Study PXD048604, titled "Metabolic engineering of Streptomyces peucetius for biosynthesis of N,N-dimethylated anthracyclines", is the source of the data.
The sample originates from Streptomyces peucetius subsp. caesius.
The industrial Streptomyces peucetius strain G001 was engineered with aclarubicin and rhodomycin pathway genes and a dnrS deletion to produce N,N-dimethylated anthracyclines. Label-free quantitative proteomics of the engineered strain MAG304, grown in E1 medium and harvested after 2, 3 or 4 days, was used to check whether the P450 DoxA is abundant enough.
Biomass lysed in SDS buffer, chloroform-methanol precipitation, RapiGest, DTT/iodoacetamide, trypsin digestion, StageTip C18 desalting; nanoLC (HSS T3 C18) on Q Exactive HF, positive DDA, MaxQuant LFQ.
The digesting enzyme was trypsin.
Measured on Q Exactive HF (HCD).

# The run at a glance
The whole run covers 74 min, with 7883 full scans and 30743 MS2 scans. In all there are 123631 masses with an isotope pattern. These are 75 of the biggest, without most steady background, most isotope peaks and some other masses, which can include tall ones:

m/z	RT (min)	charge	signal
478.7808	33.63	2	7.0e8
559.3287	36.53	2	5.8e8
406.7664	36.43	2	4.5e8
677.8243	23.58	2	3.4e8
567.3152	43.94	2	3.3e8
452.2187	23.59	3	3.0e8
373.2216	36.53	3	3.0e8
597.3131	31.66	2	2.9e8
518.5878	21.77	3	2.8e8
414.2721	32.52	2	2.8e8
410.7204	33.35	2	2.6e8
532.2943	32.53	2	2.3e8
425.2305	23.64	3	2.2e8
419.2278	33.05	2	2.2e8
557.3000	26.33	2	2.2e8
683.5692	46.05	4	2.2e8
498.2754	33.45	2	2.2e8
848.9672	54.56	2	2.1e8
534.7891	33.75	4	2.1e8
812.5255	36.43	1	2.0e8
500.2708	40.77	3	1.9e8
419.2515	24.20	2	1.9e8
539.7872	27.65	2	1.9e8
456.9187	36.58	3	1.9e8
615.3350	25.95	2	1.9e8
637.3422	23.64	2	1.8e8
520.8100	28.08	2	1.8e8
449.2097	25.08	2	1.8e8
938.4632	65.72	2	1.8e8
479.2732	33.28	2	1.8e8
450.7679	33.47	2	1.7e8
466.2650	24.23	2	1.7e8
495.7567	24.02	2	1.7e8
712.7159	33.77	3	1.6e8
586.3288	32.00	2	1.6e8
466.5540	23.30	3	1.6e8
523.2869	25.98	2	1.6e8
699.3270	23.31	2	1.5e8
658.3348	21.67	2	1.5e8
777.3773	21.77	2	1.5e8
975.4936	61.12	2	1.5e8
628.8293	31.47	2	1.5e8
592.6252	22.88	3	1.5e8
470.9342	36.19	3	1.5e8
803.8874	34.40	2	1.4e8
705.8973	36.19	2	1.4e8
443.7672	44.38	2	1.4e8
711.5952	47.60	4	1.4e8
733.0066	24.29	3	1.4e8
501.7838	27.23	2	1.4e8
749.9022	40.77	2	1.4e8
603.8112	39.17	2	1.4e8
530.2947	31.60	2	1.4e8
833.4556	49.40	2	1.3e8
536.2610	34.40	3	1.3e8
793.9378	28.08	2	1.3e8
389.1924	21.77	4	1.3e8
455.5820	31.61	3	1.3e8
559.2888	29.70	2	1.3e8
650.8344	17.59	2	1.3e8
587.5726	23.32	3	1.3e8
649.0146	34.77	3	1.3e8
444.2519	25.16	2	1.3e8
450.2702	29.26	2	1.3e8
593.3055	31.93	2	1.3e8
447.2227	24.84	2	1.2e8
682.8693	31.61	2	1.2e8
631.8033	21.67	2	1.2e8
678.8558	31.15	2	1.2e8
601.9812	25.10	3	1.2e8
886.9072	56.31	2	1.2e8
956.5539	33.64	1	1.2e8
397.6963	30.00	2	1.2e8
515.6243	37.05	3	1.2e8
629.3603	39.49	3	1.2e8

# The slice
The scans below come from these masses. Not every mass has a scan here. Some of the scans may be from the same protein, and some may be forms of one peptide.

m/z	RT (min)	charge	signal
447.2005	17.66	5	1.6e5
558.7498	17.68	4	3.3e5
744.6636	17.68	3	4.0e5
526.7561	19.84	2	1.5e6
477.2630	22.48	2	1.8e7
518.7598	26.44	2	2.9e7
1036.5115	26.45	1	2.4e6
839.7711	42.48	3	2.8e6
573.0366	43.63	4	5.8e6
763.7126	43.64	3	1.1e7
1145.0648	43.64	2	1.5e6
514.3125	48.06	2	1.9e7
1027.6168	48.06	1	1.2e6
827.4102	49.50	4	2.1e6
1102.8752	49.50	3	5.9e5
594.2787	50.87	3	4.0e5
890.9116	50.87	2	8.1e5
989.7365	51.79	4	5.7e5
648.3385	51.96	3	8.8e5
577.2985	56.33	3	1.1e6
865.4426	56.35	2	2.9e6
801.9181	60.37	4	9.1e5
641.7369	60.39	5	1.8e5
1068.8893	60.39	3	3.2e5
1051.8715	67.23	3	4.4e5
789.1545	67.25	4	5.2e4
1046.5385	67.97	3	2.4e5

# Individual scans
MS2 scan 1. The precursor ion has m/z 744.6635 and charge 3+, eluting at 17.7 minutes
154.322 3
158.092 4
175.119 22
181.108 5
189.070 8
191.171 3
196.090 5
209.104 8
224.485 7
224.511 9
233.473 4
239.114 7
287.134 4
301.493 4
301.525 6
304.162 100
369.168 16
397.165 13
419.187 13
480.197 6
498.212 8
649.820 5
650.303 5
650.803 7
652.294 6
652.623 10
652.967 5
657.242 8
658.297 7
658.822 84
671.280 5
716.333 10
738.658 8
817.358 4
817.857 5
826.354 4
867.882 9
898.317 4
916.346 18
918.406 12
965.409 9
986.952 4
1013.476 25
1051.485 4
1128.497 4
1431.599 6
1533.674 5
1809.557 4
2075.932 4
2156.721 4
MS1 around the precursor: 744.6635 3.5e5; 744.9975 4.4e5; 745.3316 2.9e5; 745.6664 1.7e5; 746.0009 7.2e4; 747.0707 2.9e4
Ion assignments:
y1+ +R	175.119
y2+ +E	304.162
y3+ +D	419.187
y5+ +HD	671.280
y10++	658.822
y11++ +D	716.333
y13++ +SD	817.358
y14++ +T	867.882
y15++ +T	918.406
y16++ +H	986.952
y16+++	658.297
b2+ +MG	189.070
b4+ +AH	397.165
b5+ +T	498.212
b9+	916.346
y1-NH3+	158.092
y2-NH3+	287.134
y10-H2O++	649.820
y10-NH3++	650.303
b5-H2O+	480.197
a4+	369.168
prec-H2O+++	738.658
int. AH-CO	181.108
int. AH	209.104
int. HT	239.114
y10-NH3++ isotope	650.803
y13++ isotope	817.857
Sequence: MGAHTTSDDPTKYRHDDER
How sure: very strong, 99%

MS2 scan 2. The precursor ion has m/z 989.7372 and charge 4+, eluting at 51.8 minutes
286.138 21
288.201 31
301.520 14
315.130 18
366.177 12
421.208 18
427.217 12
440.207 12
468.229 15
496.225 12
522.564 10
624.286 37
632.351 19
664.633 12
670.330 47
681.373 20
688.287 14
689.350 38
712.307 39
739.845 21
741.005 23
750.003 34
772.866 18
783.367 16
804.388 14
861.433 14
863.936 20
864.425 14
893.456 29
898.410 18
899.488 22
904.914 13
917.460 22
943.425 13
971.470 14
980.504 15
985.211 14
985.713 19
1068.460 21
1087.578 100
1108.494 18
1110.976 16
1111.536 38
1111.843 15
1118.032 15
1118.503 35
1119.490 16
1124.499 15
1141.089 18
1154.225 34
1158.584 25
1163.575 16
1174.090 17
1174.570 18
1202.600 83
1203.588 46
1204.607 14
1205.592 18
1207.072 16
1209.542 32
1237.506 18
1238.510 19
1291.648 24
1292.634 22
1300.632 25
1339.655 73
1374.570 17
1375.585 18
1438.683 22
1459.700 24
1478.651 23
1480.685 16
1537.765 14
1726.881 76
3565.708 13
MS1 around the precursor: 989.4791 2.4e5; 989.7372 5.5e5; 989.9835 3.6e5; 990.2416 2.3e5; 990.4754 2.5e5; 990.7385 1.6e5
Ion assignments:
y2+ +LR	288.201
y6+	689.350
y7+ +D	804.388
y8+ +I	917.460
y10+ +GI	1087.578
y11+ +N(+0.98)	1202.600
y12+ +H	1339.655
y12++	670.330
y14+ +VV	1537.765
y22++	1174.090
b4+	496.225
b6+ +GA	624.286
b12+	1237.506
b13+ +H	1374.570
b17++	904.914
b20+++ +PDN	712.307
b21++ +L	1124.499
b21+++	750.003
b23++ +VA	1209.542
a4+	468.229
prec-NH3++++	985.211
int. N(+0.98)GI	286.138
int. PDNL	440.207
b12+ isotope	1238.510
Sequence: WATHGAPSDENAHPHLSPDNLVAVVHN(+0.98)GIIDNASELR picked at isotope +1
How sure: strong, 90%

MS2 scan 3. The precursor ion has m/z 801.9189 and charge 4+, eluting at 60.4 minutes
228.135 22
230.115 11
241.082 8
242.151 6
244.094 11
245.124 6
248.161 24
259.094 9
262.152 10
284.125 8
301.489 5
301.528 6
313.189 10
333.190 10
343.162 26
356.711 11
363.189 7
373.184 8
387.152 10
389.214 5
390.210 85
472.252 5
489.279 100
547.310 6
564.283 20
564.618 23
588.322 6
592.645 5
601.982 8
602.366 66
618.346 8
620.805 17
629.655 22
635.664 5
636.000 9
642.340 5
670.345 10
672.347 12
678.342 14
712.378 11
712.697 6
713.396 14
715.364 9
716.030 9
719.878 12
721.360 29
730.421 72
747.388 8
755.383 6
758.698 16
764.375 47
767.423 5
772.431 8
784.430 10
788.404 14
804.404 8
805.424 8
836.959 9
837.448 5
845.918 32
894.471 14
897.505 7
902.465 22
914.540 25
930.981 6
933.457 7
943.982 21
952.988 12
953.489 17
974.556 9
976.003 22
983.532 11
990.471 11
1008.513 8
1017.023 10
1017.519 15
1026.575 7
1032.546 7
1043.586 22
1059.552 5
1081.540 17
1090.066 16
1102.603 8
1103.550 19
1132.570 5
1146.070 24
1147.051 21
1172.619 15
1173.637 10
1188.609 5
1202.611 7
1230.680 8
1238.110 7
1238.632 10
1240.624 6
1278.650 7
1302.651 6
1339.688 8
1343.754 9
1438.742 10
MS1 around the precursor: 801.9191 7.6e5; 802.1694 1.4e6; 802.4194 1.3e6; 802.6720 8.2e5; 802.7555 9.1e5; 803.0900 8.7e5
Ion assignments:
y2+ +SR	262.152
y3+ +A	333.190
y4+ +G	390.210
y5+ +V	489.279
y6+ +L	602.366
y7+ +Q	730.421
y9+ +LA	914.540
y10+ +E	1043.586
y11+ +E	1172.619
b5+	588.322
b7+ +SE	804.404
b8+ +E	933.457
b9+ +G	990.471
b10+ +I	1103.550
b11+ +H	1240.624
b11++	620.805
b12+ +V	1339.688
b12++	670.345
b13+ +V	1438.742
b13++	719.878
b14++ +H	788.404
b15++ +D	845.918
b15+++	564.283
b16++ +L	902.465
b16+++	601.982
b17++ +T	952.988
b17+++	635.664
b18++ +Q	1017.023
b18+++	678.342
b19++ +E	1081.540
b19+++	721.360
b20++ +E	1146.070
b20+++	764.375
b21++ +L	1202.611
b22++ +A	1238.110
y2-NH3+	245.124
y4-NH3+	373.184
y5-NH3+	472.252
y7-NH3+	713.396
y7-H2O++	356.711
y8-NH3+	784.430
y9-NH3+	897.505
y10-NH3+	1026.575
y12-NH3++	642.340
b17-H2O++	943.982
b18-NH3++	1008.513
int. TQ	230.115
int. EE-H2O	241.082
int. QL	242.151
int. EE	259.094
int. LAQ	313.189
int. QEE	387.152
b15+++ isotope	564.618
b17+++ isotope	636.000
b17++ isotope	953.489
b18++ isotope	1017.519
Sequence: RFGVQSEEGIHVVHDLTQEELAQLVGASR
How sure: very strong, 99%
Another precursor seems to contribute: VQDLYDESILQQKVEAALDTK, charge 3, m/z 802.75; its peaks: b2+ 228.135, y2+ 248.161, b3+ 343.162, y3+ 363.189, y5+ 547.310, y6+ 618.346, y7+ 747.388, y9+ 974.556, y11+ 1230.680, y12+ 1343.754

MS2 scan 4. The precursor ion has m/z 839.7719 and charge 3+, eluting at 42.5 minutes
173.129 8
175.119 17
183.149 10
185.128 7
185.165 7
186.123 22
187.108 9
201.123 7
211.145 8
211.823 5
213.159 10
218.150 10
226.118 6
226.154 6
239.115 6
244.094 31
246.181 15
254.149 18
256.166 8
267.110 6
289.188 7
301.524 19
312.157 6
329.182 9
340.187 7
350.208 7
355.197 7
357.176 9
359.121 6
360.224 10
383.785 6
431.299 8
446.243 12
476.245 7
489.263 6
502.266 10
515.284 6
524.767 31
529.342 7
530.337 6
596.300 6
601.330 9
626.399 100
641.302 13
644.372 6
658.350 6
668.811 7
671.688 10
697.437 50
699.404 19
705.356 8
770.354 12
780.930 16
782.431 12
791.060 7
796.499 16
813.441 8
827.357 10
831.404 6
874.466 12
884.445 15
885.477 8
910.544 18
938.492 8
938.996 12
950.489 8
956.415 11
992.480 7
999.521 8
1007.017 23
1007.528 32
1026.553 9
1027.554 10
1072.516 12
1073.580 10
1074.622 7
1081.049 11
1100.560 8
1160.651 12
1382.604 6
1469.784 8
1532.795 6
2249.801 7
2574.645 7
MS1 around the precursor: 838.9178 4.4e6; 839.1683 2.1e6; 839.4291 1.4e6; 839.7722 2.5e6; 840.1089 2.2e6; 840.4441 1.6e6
Ion assignments:
y2+ +VK	246.181
y4+ +GK	431.299
y14++	780.930
y17++ +EGE	938.492
y18++ +H	1007.017
b3+ +GDA	244.094
b4+ +L	357.176
b6+ +FH	641.302
b7+ +E	770.354
b8+ +G	827.357
b9+ +E	956.415
y6-NH3+	644.372
a4+	329.182
y17++ isotope	938.996
y18++ isotope	1007.528
Sequence: GDALFHEGEPGDRLYVVTEGKVK picked at isotope +1
How sure: strong, 90%

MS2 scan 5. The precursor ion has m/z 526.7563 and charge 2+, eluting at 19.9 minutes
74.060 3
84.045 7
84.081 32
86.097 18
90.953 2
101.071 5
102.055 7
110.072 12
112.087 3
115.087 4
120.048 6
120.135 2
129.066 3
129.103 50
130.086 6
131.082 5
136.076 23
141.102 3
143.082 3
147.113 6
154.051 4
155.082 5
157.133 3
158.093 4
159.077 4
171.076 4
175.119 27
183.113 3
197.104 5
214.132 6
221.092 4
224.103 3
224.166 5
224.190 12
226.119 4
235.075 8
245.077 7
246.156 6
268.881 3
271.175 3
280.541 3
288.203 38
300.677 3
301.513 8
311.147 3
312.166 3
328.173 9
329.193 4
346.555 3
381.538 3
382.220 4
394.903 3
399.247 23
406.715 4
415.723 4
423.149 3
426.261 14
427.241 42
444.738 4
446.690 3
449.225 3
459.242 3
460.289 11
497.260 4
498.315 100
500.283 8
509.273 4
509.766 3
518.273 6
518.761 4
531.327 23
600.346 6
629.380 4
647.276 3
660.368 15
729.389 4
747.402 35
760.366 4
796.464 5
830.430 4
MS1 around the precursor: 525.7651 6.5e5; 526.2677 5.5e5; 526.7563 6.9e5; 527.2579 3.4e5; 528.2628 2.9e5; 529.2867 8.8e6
Ion assignments:
y1+ +R	175.119
y2+ +A	246.156
y4+ +TL	460.289
y5+ +A	531.327
y6+ +E	660.368
y7+ +S	747.402
b2+ +AS	159.077
y1-NH3+	158.093
y7-H2O+	729.389
a2+	131.082
imm T	74.060
imm E-H2O	84.045
imm L/I	86.097
imm E	102.055
imm R-NH3	112.087
Sequence: ASM(+15.99)SEATLAR
How sure: very strong, 99%

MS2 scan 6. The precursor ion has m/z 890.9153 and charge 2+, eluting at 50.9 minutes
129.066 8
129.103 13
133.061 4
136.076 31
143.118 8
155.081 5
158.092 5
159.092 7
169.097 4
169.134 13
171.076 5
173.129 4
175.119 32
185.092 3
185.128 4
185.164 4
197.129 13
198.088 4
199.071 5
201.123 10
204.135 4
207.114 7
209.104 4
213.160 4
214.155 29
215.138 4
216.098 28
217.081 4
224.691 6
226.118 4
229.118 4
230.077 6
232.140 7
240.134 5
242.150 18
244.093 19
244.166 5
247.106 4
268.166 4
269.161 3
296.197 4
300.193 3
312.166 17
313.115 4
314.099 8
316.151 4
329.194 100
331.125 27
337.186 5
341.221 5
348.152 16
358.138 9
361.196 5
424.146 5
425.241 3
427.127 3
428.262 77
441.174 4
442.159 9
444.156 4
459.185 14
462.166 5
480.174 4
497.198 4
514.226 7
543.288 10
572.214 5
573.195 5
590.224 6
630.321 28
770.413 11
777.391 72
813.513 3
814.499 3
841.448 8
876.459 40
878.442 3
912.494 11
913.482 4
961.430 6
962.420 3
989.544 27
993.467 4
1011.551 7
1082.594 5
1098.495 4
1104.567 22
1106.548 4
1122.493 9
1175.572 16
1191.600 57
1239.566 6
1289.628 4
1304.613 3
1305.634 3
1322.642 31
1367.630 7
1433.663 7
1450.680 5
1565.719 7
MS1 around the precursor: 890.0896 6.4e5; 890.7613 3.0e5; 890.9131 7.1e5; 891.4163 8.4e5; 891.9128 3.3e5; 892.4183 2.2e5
Ion assignments:
y1+ +R	175.119
y2+ +G	232.140
y3+ +P	329.194
y4+ +V	428.262
y5+ +D	543.288
y6+ +S	630.321
y7+ +F	777.391
y8+ +V	876.459
y9+ +L	989.544
y10+ +D	1104.567
y11+ +S	1191.600
y12+ +M	1322.642
y14+ +DQ	1565.719
b2+ +TN	216.098
b3+ +D	331.125
b4+ +Q	459.185
b5+ +M	590.224
y1-NH3+	158.092
y3-NH3+	312.166
y13-NH3+	1433.663
b2-H2O+	198.088
b2-NH3+	199.071
b3-H2O+	313.115
b3-NH3+	314.099
b4-H2O+	441.174
b4-NH3+	442.159
b5-H2O+	572.214
b5-NH3+	573.195
int. PG	155.081
int. VP-CO	169.134
int. LV-CO	185.164
int. VP	197.129
int. DL-CO	201.123
int. LV	213.160
int. DL	229.118
int. ND	230.077
int. DQ	244.093
int. SDL	316.151
int. NDQ	358.138
int. DQMS	462.166
Sequence: TNDQMSDLVFSDVPGR
How sure: very strong, 99%

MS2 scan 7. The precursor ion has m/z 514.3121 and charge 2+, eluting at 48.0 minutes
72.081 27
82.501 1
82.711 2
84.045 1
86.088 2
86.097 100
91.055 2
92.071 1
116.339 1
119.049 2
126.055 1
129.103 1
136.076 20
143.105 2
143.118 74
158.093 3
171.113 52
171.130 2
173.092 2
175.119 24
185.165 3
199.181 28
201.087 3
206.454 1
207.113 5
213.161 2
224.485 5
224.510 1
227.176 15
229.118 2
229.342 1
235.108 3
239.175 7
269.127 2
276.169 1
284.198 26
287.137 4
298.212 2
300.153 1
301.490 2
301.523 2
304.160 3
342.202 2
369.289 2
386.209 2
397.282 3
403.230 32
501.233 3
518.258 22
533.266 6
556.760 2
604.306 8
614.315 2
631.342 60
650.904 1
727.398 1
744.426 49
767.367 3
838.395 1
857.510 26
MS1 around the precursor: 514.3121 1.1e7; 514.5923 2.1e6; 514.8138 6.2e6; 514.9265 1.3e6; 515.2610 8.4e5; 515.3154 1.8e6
Ion assignments:
y1+ +R	175.119
y2+ +E	304.160
y3+ +V	403.230
y4+ +D	518.258
y5+ +L	631.342
y6+ +L	744.426
y7+ +I	857.510
b2+ +AV	171.113
b3+ +I	284.198
b4+ +L	397.282
y1-NH3+	158.093
y2-NH3+	287.137
y4-NH3+	501.233
y5-NH3+	614.315
y6-NH3+	727.398
a2+	143.118
a4+	369.289
int. VI-CO	185.165
int. IL-CO	199.181
int. VI	213.161
int. IL	227.176
int. LD	229.118
int. LLD	342.202
imm V	72.081
imm E-H2O	84.045
imm L/I	86.097
Sequence: AVILLDVER
How sure: very strong, 99%
Another precursor seems to contribute: GLEAVAYAYAEQTR, charge 3, m/z 514.59; its peaks: y2+ 276.169, b3+ 300.153, y4+ 533.266, y5+ 604.306, y6+ 767.367

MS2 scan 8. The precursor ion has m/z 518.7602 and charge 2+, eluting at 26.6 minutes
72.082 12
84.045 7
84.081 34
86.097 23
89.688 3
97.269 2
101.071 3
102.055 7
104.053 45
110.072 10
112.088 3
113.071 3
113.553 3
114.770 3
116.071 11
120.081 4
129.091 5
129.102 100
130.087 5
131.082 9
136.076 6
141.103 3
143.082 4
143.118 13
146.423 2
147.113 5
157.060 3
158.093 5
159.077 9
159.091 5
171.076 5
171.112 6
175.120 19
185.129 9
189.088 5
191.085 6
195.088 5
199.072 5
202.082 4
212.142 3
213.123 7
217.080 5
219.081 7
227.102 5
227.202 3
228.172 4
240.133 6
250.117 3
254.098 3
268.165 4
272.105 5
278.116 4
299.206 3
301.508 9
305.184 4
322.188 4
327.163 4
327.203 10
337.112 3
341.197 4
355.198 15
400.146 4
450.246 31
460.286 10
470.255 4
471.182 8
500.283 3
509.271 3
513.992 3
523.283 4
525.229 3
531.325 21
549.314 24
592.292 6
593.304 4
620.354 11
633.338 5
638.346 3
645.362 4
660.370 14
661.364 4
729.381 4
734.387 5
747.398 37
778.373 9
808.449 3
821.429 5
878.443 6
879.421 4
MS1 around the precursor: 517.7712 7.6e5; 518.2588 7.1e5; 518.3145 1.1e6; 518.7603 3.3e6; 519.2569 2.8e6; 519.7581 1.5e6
Compared with scan 5, the neutral mass is about 15.99 Da lighter. The peaks in common include scan 5's b2+, y1+, y4+, y5+, y6+ and y7+.
Ion assignments:
y1+ +R	175.120
y4+ +TLA	460.286
y5+ +A	531.325
y6+ +E	660.370
y7+ +S	747.398
y8+ +M	878.443
b2+ +AS	159.077
y1-NH3+	158.093
y7-H2O+	729.381
b3-H2O+	272.105
a2+	131.082
imm E-H2O	84.045
imm L/I	86.097
imm E	102.055
imm M	104.053
imm R-NH3	112.088
Sequence: ASMSEATLAR
How sure: very strong, 99%

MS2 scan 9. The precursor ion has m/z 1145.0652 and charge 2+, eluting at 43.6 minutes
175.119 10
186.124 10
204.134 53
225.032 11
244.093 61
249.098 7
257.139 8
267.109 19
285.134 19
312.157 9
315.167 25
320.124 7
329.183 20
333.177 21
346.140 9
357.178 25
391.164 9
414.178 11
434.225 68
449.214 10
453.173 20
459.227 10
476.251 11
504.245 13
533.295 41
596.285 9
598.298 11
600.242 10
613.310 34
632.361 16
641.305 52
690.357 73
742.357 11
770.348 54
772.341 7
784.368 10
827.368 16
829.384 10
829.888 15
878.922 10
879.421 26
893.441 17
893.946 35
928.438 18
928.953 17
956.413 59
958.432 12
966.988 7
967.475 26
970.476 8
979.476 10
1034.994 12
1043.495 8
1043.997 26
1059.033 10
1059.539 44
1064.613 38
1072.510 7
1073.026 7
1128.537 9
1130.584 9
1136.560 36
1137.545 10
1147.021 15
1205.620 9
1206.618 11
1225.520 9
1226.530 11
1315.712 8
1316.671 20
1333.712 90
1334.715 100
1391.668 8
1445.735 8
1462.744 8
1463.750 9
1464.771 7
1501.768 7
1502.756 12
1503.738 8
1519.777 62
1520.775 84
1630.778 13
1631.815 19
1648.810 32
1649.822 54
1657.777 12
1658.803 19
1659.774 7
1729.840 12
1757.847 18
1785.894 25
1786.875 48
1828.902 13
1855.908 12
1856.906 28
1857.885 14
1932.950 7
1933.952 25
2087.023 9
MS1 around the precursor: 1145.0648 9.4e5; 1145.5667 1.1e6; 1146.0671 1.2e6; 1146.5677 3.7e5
Ion assignments:
y2+ +GK	204.134
y3+ +E	333.177
y4+ +T	434.225
y5+ +V	533.295
y6+ +V	632.361
y9+ +RLY	1064.613
y12+ +PGD	1333.712
y13+ +E	1462.744
y14+ +G	1519.777
y15+ +E	1648.810
y16+ +H	1785.894
y16++	893.441
y17+ +F	1932.950
y17++	966.988
y19++ +AL	1059.033
b3+ +GDA	244.093
b4+ +L	357.178
b5+ +F	504.245
b6+ +H	641.305
b7+ +E	770.348
b8+ +G	827.368
b9+ +E	956.413
b12+ +PGD	1225.520
b15+ +RLY	1657.777
b15++	829.384
b16++ +V	878.922
b17+ +V	1855.908
b19++ +TE	1043.495
y2-H2O+	186.124
y3-H2O+	315.167
y12-H2O+	1315.712
y13-NH3+	1445.735
y14-H2O+	1501.768
y14-NH3+	1502.756
b19-NH3++	1034.994
a4+	329.183
a5+	476.251
a6+	613.310
a7+	742.357
prec-NH3++	1136.560
int. HE-H2O	249.098
int. FH-CO	257.139
int. HE	267.109
int. FH	285.134
int. FHE	414.178
int. HEGE	453.173
b15++ isotope	829.888
y16++ isotope	893.946
b12+ isotope	1226.530
y12+ isotope	1334.715
y13+ isotope	1463.750
y14+ isotope	1520.775
y15+ isotope	1649.822
Sequence: GDALFHEGEPGDRLYVVTEGK
How sure: very strong, 99%

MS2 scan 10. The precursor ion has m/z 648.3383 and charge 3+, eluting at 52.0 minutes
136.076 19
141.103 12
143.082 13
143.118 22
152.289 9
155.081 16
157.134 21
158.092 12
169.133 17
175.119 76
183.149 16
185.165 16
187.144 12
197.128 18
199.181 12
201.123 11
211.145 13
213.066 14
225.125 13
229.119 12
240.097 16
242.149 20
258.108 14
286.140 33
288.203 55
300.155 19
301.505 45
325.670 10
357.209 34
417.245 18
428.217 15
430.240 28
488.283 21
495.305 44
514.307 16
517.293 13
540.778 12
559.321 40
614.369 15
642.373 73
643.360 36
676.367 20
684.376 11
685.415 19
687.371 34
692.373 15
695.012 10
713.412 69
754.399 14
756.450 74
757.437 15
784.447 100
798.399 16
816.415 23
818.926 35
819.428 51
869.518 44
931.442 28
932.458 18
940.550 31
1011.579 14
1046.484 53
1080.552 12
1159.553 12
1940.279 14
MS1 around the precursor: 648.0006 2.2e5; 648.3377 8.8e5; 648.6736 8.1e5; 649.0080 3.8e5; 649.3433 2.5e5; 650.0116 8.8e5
Ion assignments:
y1+ +R	175.119
y2+ +L	288.203
y3+ +E	417.245
y4+ +A	488.283
y5+ +A	559.321
y7+ +EQ	816.415
y8+ +D	931.442
y9+ +D	1046.484
y10+ +L	1159.553
b4+	495.305
b5+ +F	642.373
b6+ +A	713.412
b6++	357.209
b7+ +A	784.447
y1-NH3+	158.092
a6+	685.415
a7+	756.450
int. AA	143.082
int. PL-CO	183.149
int. LD-CO	201.123
int. PL	211.145
int. LD	229.119
int. EQ-H2O	240.097
int. EQ	258.108
int. ALD	300.155
Sequence: (+57.02)-RAPLFAALDDEQAAELR
How sure: moderate, 75%

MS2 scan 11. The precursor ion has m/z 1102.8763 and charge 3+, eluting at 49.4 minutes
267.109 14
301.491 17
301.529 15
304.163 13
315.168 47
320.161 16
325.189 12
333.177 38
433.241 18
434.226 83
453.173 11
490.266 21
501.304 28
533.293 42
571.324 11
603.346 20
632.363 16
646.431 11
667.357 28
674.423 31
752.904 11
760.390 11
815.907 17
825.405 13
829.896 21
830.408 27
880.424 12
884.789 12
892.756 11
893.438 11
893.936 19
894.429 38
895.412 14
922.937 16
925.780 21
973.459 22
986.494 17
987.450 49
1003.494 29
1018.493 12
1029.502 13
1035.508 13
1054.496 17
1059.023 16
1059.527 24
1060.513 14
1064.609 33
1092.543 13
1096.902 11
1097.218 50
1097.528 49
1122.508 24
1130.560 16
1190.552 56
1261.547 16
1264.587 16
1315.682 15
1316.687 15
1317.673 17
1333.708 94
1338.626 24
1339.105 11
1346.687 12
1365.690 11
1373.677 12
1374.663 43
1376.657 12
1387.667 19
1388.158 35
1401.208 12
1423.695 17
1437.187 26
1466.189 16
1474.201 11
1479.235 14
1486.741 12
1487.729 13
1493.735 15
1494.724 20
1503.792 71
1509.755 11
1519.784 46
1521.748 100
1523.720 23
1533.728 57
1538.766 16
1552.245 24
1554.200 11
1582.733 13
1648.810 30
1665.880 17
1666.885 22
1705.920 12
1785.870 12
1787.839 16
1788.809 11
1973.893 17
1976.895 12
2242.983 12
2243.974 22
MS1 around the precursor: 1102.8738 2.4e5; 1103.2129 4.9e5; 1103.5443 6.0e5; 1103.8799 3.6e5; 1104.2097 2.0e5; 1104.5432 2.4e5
Relative to scan 9, the neutral mass is about 1017.49 Da heavier. The peaks in common include that scan's y6+, y9+, y12+, y14+, y15+, y16+, y16++ and y19++. Moved by the same mass: scan 9's b4+ to 1374.663 (b14+ here), b5+ to 1521.748 (b15+ here), b7+ to 1787.839 (b17+ here), b9+ to 1973.893 (b19+ here), b12+ to 2242.983 (b22+ here).
Ion assignments:
y3+ +EGK	333.177
y4+ +T	434.226
y5+ +V	533.293
y6+ +V	632.363
y9+ +RLY	1064.609
y12+ +PGD	1333.708
y12++	667.357
y14+ +GE	1519.784
y14++	760.390
y15+ +E	1648.810
y16+ +H	1785.870
y16++	893.438
y19++ +ALF	1059.023
y25++	1365.690
y26++ +A	1401.208
b10+	1018.493
b12+ +GD	1190.552
b14+ +AL	1374.663
b15+ +F	1521.748
b16++ +H	829.896
b17+ +E	1787.839
b17++	894.429
b18++ +G	922.937
b19+ +E	1973.893
b19++	987.450
b22+ +PGD	2242.983
b26++	1387.667
b27++ +V	1437.187
b28++ +T	1487.729
b29++ +E	1552.245
y3-H2O+	315.168
y12-H2O+	1315.682
y12-NH3+	1316.687
y15-H2O++	815.907
a15+	1493.735
int. HE	267.109
int. HEGE	453.173
y16++ isotope	893.936
y19++ isotope	1059.527
b26++ isotope	1388.158
b22+ isotope	2243.974
Sequence: ASMSEATLARGDALFHEGEPGDRLYVVTEGK
How sure: very strong, 99%

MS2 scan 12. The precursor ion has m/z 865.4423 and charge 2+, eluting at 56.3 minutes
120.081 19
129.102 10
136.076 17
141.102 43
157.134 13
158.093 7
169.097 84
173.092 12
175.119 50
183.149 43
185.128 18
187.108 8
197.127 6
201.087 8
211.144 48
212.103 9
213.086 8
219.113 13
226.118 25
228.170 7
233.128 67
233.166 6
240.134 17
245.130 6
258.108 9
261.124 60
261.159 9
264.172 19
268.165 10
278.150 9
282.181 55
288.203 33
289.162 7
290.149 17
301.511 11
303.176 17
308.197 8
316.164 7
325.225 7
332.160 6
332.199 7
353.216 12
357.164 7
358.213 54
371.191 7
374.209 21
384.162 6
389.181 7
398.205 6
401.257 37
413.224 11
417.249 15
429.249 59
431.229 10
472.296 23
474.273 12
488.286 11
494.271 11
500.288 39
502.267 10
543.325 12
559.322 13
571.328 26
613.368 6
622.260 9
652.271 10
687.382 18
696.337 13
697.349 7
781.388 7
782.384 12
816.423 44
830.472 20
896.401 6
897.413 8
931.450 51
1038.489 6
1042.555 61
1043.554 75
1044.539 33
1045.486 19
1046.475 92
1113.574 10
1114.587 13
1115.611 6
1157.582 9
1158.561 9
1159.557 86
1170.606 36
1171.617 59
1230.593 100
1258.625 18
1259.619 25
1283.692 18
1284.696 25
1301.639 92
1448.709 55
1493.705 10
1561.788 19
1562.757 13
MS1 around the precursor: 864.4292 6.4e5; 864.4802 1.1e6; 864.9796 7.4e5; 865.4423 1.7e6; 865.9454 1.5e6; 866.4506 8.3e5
Ion assignments:
y1+ +R	175.119
y2+ +L	288.203
y3+ +E	417.249
y4+ +A	488.286
y5+ +A	559.322
y6+ +Q	687.382
y7+ +E	816.423
y8+ +D	931.450
y9+ +D	1046.475
y10+ +L	1159.557
y11+ +A	1230.593
y12+ +A	1301.639
y13+ +F	1448.709
y14+ +L	1561.788
y14++	781.388
b2+ +AP	169.097
b3+ +L	282.181
b4+ +F	429.249
b5+ +A	500.288
b6+ +A	571.328
y1-NH3+	158.093
b3-H2O+	264.172
a2+	141.102
a4+	401.257
a5+	472.296
int. AL-CO	157.134
int. AE-CO	173.092
int. PL-CO	183.149
int. AL	185.128
int. AE	201.087
int. PL	211.144
int. FA	219.113
int. LF-CO	233.166
int. EQ	258.108
int. LF	261.159
int. FAA	290.149
int. LFA	332.199
int. PLF	358.213
int. AALD	371.191
int. PLFAAL	613.368
imm F	120.081
Sequence: APLFAALDDEQAAELR
How sure: very strong, 99%

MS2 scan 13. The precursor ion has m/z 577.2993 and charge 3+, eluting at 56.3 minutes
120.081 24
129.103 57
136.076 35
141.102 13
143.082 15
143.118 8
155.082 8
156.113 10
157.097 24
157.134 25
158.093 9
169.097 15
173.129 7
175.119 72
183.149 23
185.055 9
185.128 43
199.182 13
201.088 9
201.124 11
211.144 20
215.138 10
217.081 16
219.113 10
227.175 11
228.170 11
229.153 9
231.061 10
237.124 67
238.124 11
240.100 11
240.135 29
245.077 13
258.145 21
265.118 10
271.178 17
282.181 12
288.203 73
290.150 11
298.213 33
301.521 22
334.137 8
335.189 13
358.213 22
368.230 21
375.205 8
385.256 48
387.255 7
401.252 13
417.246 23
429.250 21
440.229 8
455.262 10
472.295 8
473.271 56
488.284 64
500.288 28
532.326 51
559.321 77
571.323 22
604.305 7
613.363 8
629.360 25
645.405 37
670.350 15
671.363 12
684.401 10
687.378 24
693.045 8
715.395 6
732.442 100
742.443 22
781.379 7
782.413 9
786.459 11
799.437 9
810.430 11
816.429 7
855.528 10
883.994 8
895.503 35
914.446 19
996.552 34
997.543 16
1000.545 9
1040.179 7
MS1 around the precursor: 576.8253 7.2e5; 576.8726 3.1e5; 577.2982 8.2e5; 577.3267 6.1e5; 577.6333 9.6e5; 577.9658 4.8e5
The same neutral mass as scan 12, at another charge and at about the same time. Recurring here: that scan's b6+, y1+, y2+, y3+, y4+, y5+, y6+ and y7+.
Ion assignments:
y1+ +R	175.119
y2+ +L	288.203
y3+ +E	417.246
y4+ +A	488.284
y5+ +A	559.321
y6+ +Q	687.378
y7+ +E	816.429
b2+ +AP	169.097
b3+ +L	282.181
b4+ +F	429.250
b5+ +A	500.288
b6+ +A	571.323
b8+ +LD	799.437
y1-NH3+	158.093
y2-NH3+	271.178
y6-NH3+	670.350
y6-H2O++	335.189
a2+	141.102
a4+	401.252
a5+	472.295
int. FAA	290.150
int. PLF	358.213
imm F	120.081
Sequence: APLFAALDDEQAAELR
How sure: very strong, 99%
Another precursor seems to contribute: ALLLLGVPGTAK, charge 2, m/z 576.87; its peaks: b2+ 185.128, b3+ 298.213, y5+ 473.271, y7+ 629.360, y8+ 742.443, y9+ 855.528

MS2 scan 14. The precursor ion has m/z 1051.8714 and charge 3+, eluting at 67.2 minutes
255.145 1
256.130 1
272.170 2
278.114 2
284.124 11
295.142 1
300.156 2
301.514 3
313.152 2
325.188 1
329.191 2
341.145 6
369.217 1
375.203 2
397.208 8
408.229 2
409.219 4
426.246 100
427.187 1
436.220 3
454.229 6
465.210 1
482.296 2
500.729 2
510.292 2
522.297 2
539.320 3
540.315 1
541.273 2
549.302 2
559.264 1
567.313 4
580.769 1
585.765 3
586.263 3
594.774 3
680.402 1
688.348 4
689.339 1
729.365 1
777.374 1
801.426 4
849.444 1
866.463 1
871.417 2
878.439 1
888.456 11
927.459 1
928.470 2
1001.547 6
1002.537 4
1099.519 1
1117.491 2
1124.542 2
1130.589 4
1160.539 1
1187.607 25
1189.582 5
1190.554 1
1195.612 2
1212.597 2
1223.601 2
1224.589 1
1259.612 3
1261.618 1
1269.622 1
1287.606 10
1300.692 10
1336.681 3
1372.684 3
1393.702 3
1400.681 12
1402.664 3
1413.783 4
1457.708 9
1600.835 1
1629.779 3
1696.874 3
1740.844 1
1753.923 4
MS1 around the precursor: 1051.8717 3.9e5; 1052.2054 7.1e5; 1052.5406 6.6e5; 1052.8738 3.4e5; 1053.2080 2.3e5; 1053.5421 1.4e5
Ion assignments:
y2+ +PR	272.170
y3+ +G	329.191
y4+ +P	426.246
y5+ +D	541.273
y6+ +F	688.348
y7+ +L	801.426
y8+ +S	888.456
y9+ +L	1001.547
y10+ +E	1130.589
y11+ +G	1187.607
y12+ +I	1300.692
y13+ +L	1413.783
y16+ +PGE	1696.874
y17+ +G	1753.923
b10+	1117.491
b11++ +A	594.774
b12+ +V	1287.606
b13+ +L	1400.681
b14+ +G	1457.708
b14++	729.365
b17+ +PGE	1740.844
b18++ +L	927.459
y2-NH3+	255.145
y4-NH3+	409.219
y8-NH3+	871.417
y8-NH3++	436.220
b11-CH4SO+	1124.542
b11-H2O++	585.765
b11-NH3++	586.263
b12-CH4SO+	1223.601
b13-CH4SO+	1336.681
b14-CH4SO+	1393.702
a12+	1259.612
a13+	1372.684
int. PGE	284.124
int. GEL	300.156
int. LGPG	325.188
int. GPGE	341.145
int. PGEL	397.208
int. PGELI	510.292
int. PGELIG	567.313
Sequence: TSPDGRENM(+15.99)LAVLGPGELIGELSLFDPGPR
How sure: very strong, 99%

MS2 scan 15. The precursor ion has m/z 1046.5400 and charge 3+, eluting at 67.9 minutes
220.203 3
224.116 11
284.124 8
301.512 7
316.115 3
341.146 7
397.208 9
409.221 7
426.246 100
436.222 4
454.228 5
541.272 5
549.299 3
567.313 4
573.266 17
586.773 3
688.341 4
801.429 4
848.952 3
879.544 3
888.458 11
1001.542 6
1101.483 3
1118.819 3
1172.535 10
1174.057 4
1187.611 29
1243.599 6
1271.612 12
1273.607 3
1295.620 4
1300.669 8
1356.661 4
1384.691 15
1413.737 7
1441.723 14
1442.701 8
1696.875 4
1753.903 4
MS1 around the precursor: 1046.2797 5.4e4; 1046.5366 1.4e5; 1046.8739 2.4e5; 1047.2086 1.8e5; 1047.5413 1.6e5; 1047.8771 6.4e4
Relative to scan 14, the neutral mass is about 15.99 Da lighter. The peaks in common include that scan's y6+, y7+, y8+, y9+, y11+, y12+, y16+ and y17+. Shifted by that mass, divided by the ion's charge: scan 14's b10+ to 1101.483, b11++ to 586.773, b12+ to 1271.612, b13+ to 1384.691, b14+ to 1441.723.
Ion assignments:
y4+	426.246
y5+ +D	541.272
y6+ +F	688.341
y7+ +L	801.429
y8+ +S	888.458
y9+ +L	1001.542
y11+ +GE	1187.611
y12+ +I	1300.669
y16+	1696.875
y16++	848.952
y17+ +G	1753.903
b10+	1101.483
b11+ +A	1172.535
b11++	586.773
b12+ +V	1271.612
b13+ +L	1384.691
b14+ +G	1441.723
b26++	1356.661
y4-NH3+	409.221
y8-NH3++	436.222
int. PGE	284.124
int. GPGE	341.146
int. PGEL	397.208
int. PGELIG	567.313
Sequence: TSPDGRENMLAVLGPGELIGELSLFDPGPR
How sure: strong, 90%

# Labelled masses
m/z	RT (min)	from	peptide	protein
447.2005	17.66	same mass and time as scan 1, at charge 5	MGAHTTSDDPTKYRHDDER	-
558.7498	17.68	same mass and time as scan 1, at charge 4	MGAHTTSDDPTKYRHDDER	-
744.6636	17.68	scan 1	MGAHTTSDDPTKYRHDDER	-
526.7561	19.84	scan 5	ASM(+15.99)SEATLAR	Crp/Fnr family transcriptional regulator (A0ABY6I947)
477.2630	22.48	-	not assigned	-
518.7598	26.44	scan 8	ASMSEATLAR	Crp/Fnr family transcriptional regulator (A0ABY6I947)
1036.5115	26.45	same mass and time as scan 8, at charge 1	ASMSEATLAR	Crp/Fnr family transcriptional regulator (A0ABY6I947)
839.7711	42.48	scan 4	GDALFHEGEPGDRLYVVTEGKVK picked at isotope +1	Crp/Fnr family transcriptional regulator (A0ABY6I947)
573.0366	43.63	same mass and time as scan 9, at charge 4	GDALFHEGEPGDRLYVVTEGK	Crp/Fnr family transcriptional regulator (A0ABY6I947)
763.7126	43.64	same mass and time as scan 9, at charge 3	GDALFHEGEPGDRLYVVTEGK	Crp/Fnr family transcriptional regulator (A0ABY6I947)
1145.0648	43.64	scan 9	GDALFHEGEPGDRLYVVTEGK	Crp/Fnr family transcriptional regulator (A0ABY6I947)
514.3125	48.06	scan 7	AVILLDVER	Crp/Fnr family transcriptional regulator (A0ABY6I947)
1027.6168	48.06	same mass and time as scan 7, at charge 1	AVILLDVER	Crp/Fnr family transcriptional regulator (A0ABY6I947)
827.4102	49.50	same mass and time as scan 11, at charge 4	ASMSEATLARGDALFHEGEPGDRLYVVTEGK	Crp/Fnr family transcriptional regulator (A0ABY6I947)
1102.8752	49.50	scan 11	ASMSEATLARGDALFHEGEPGDRLYVVTEGK	Crp/Fnr family transcriptional regulator (A0ABY6I947)
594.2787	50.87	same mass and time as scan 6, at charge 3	TNDQMSDLVFSDVPGR	Crp/Fnr family transcriptional regulator (A0ABY6I947)
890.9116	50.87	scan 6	TNDQMSDLVFSDVPGR	Crp/Fnr family transcriptional regulator (A0ABY6I947)
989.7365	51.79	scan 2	WATHGAPSDENAHPHLSPDNLVAVVHN(+0.98)GIIDNASELR picked at isotope +1	-
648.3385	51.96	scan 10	(+57.02)-RAPLFAALDDEQAAELR (uncertain)	Crp/Fnr family transcriptional regulator (A0ABY6I947), if the peptide is right
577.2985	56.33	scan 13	APLFAALDDEQAAELR	Crp/Fnr family transcriptional regulator (A0ABY6I947)
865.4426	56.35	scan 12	APLFAALDDEQAAELR	Crp/Fnr family transcriptional regulator (A0ABY6I947)
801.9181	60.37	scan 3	RFGVQSEEGIHVVHDLTQEELAQLVGASR	Crp/Fnr family transcriptional regulator (A0ABY6I947)
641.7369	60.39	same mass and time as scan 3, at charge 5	RFGVQSEEGIHVVHDLTQEELAQLVGASR	Crp/Fnr family transcriptional regulator (A0ABY6I947)
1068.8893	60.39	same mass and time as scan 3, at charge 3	RFGVQSEEGIHVVHDLTQEELAQLVGASR	Crp/Fnr family transcriptional regulator (A0ABY6I947)
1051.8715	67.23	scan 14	TSPDGRENM(+15.99)LAVLGPGELIGELSLFDPGPR	Crp/Fnr family transcriptional regulator (A0ABY6I947)
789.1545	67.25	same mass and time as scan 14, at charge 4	TSPDGRENM(+15.99)LAVLGPGELIGELSLFDPGPR	Crp/Fnr family transcriptional regulator (A0ABY6I947)
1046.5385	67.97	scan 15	TSPDGRENMLAVLGPGELIGELSLFDPGPR	Crp/Fnr family transcriptional regulator (A0ABY6I947)

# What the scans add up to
- Scans 3, 4, 5, 6, 7, 8, 9, 11, 12, 13, 14 and 15: 9 peptides of Crp/Fnr family transcriptional regulator (OGH68_20050, A0ABY6I947). These scans cover residues 8-56, 60-89, 134-149, 160-188 and 210-218 of its 224 residues. Scan 10 may belong here too.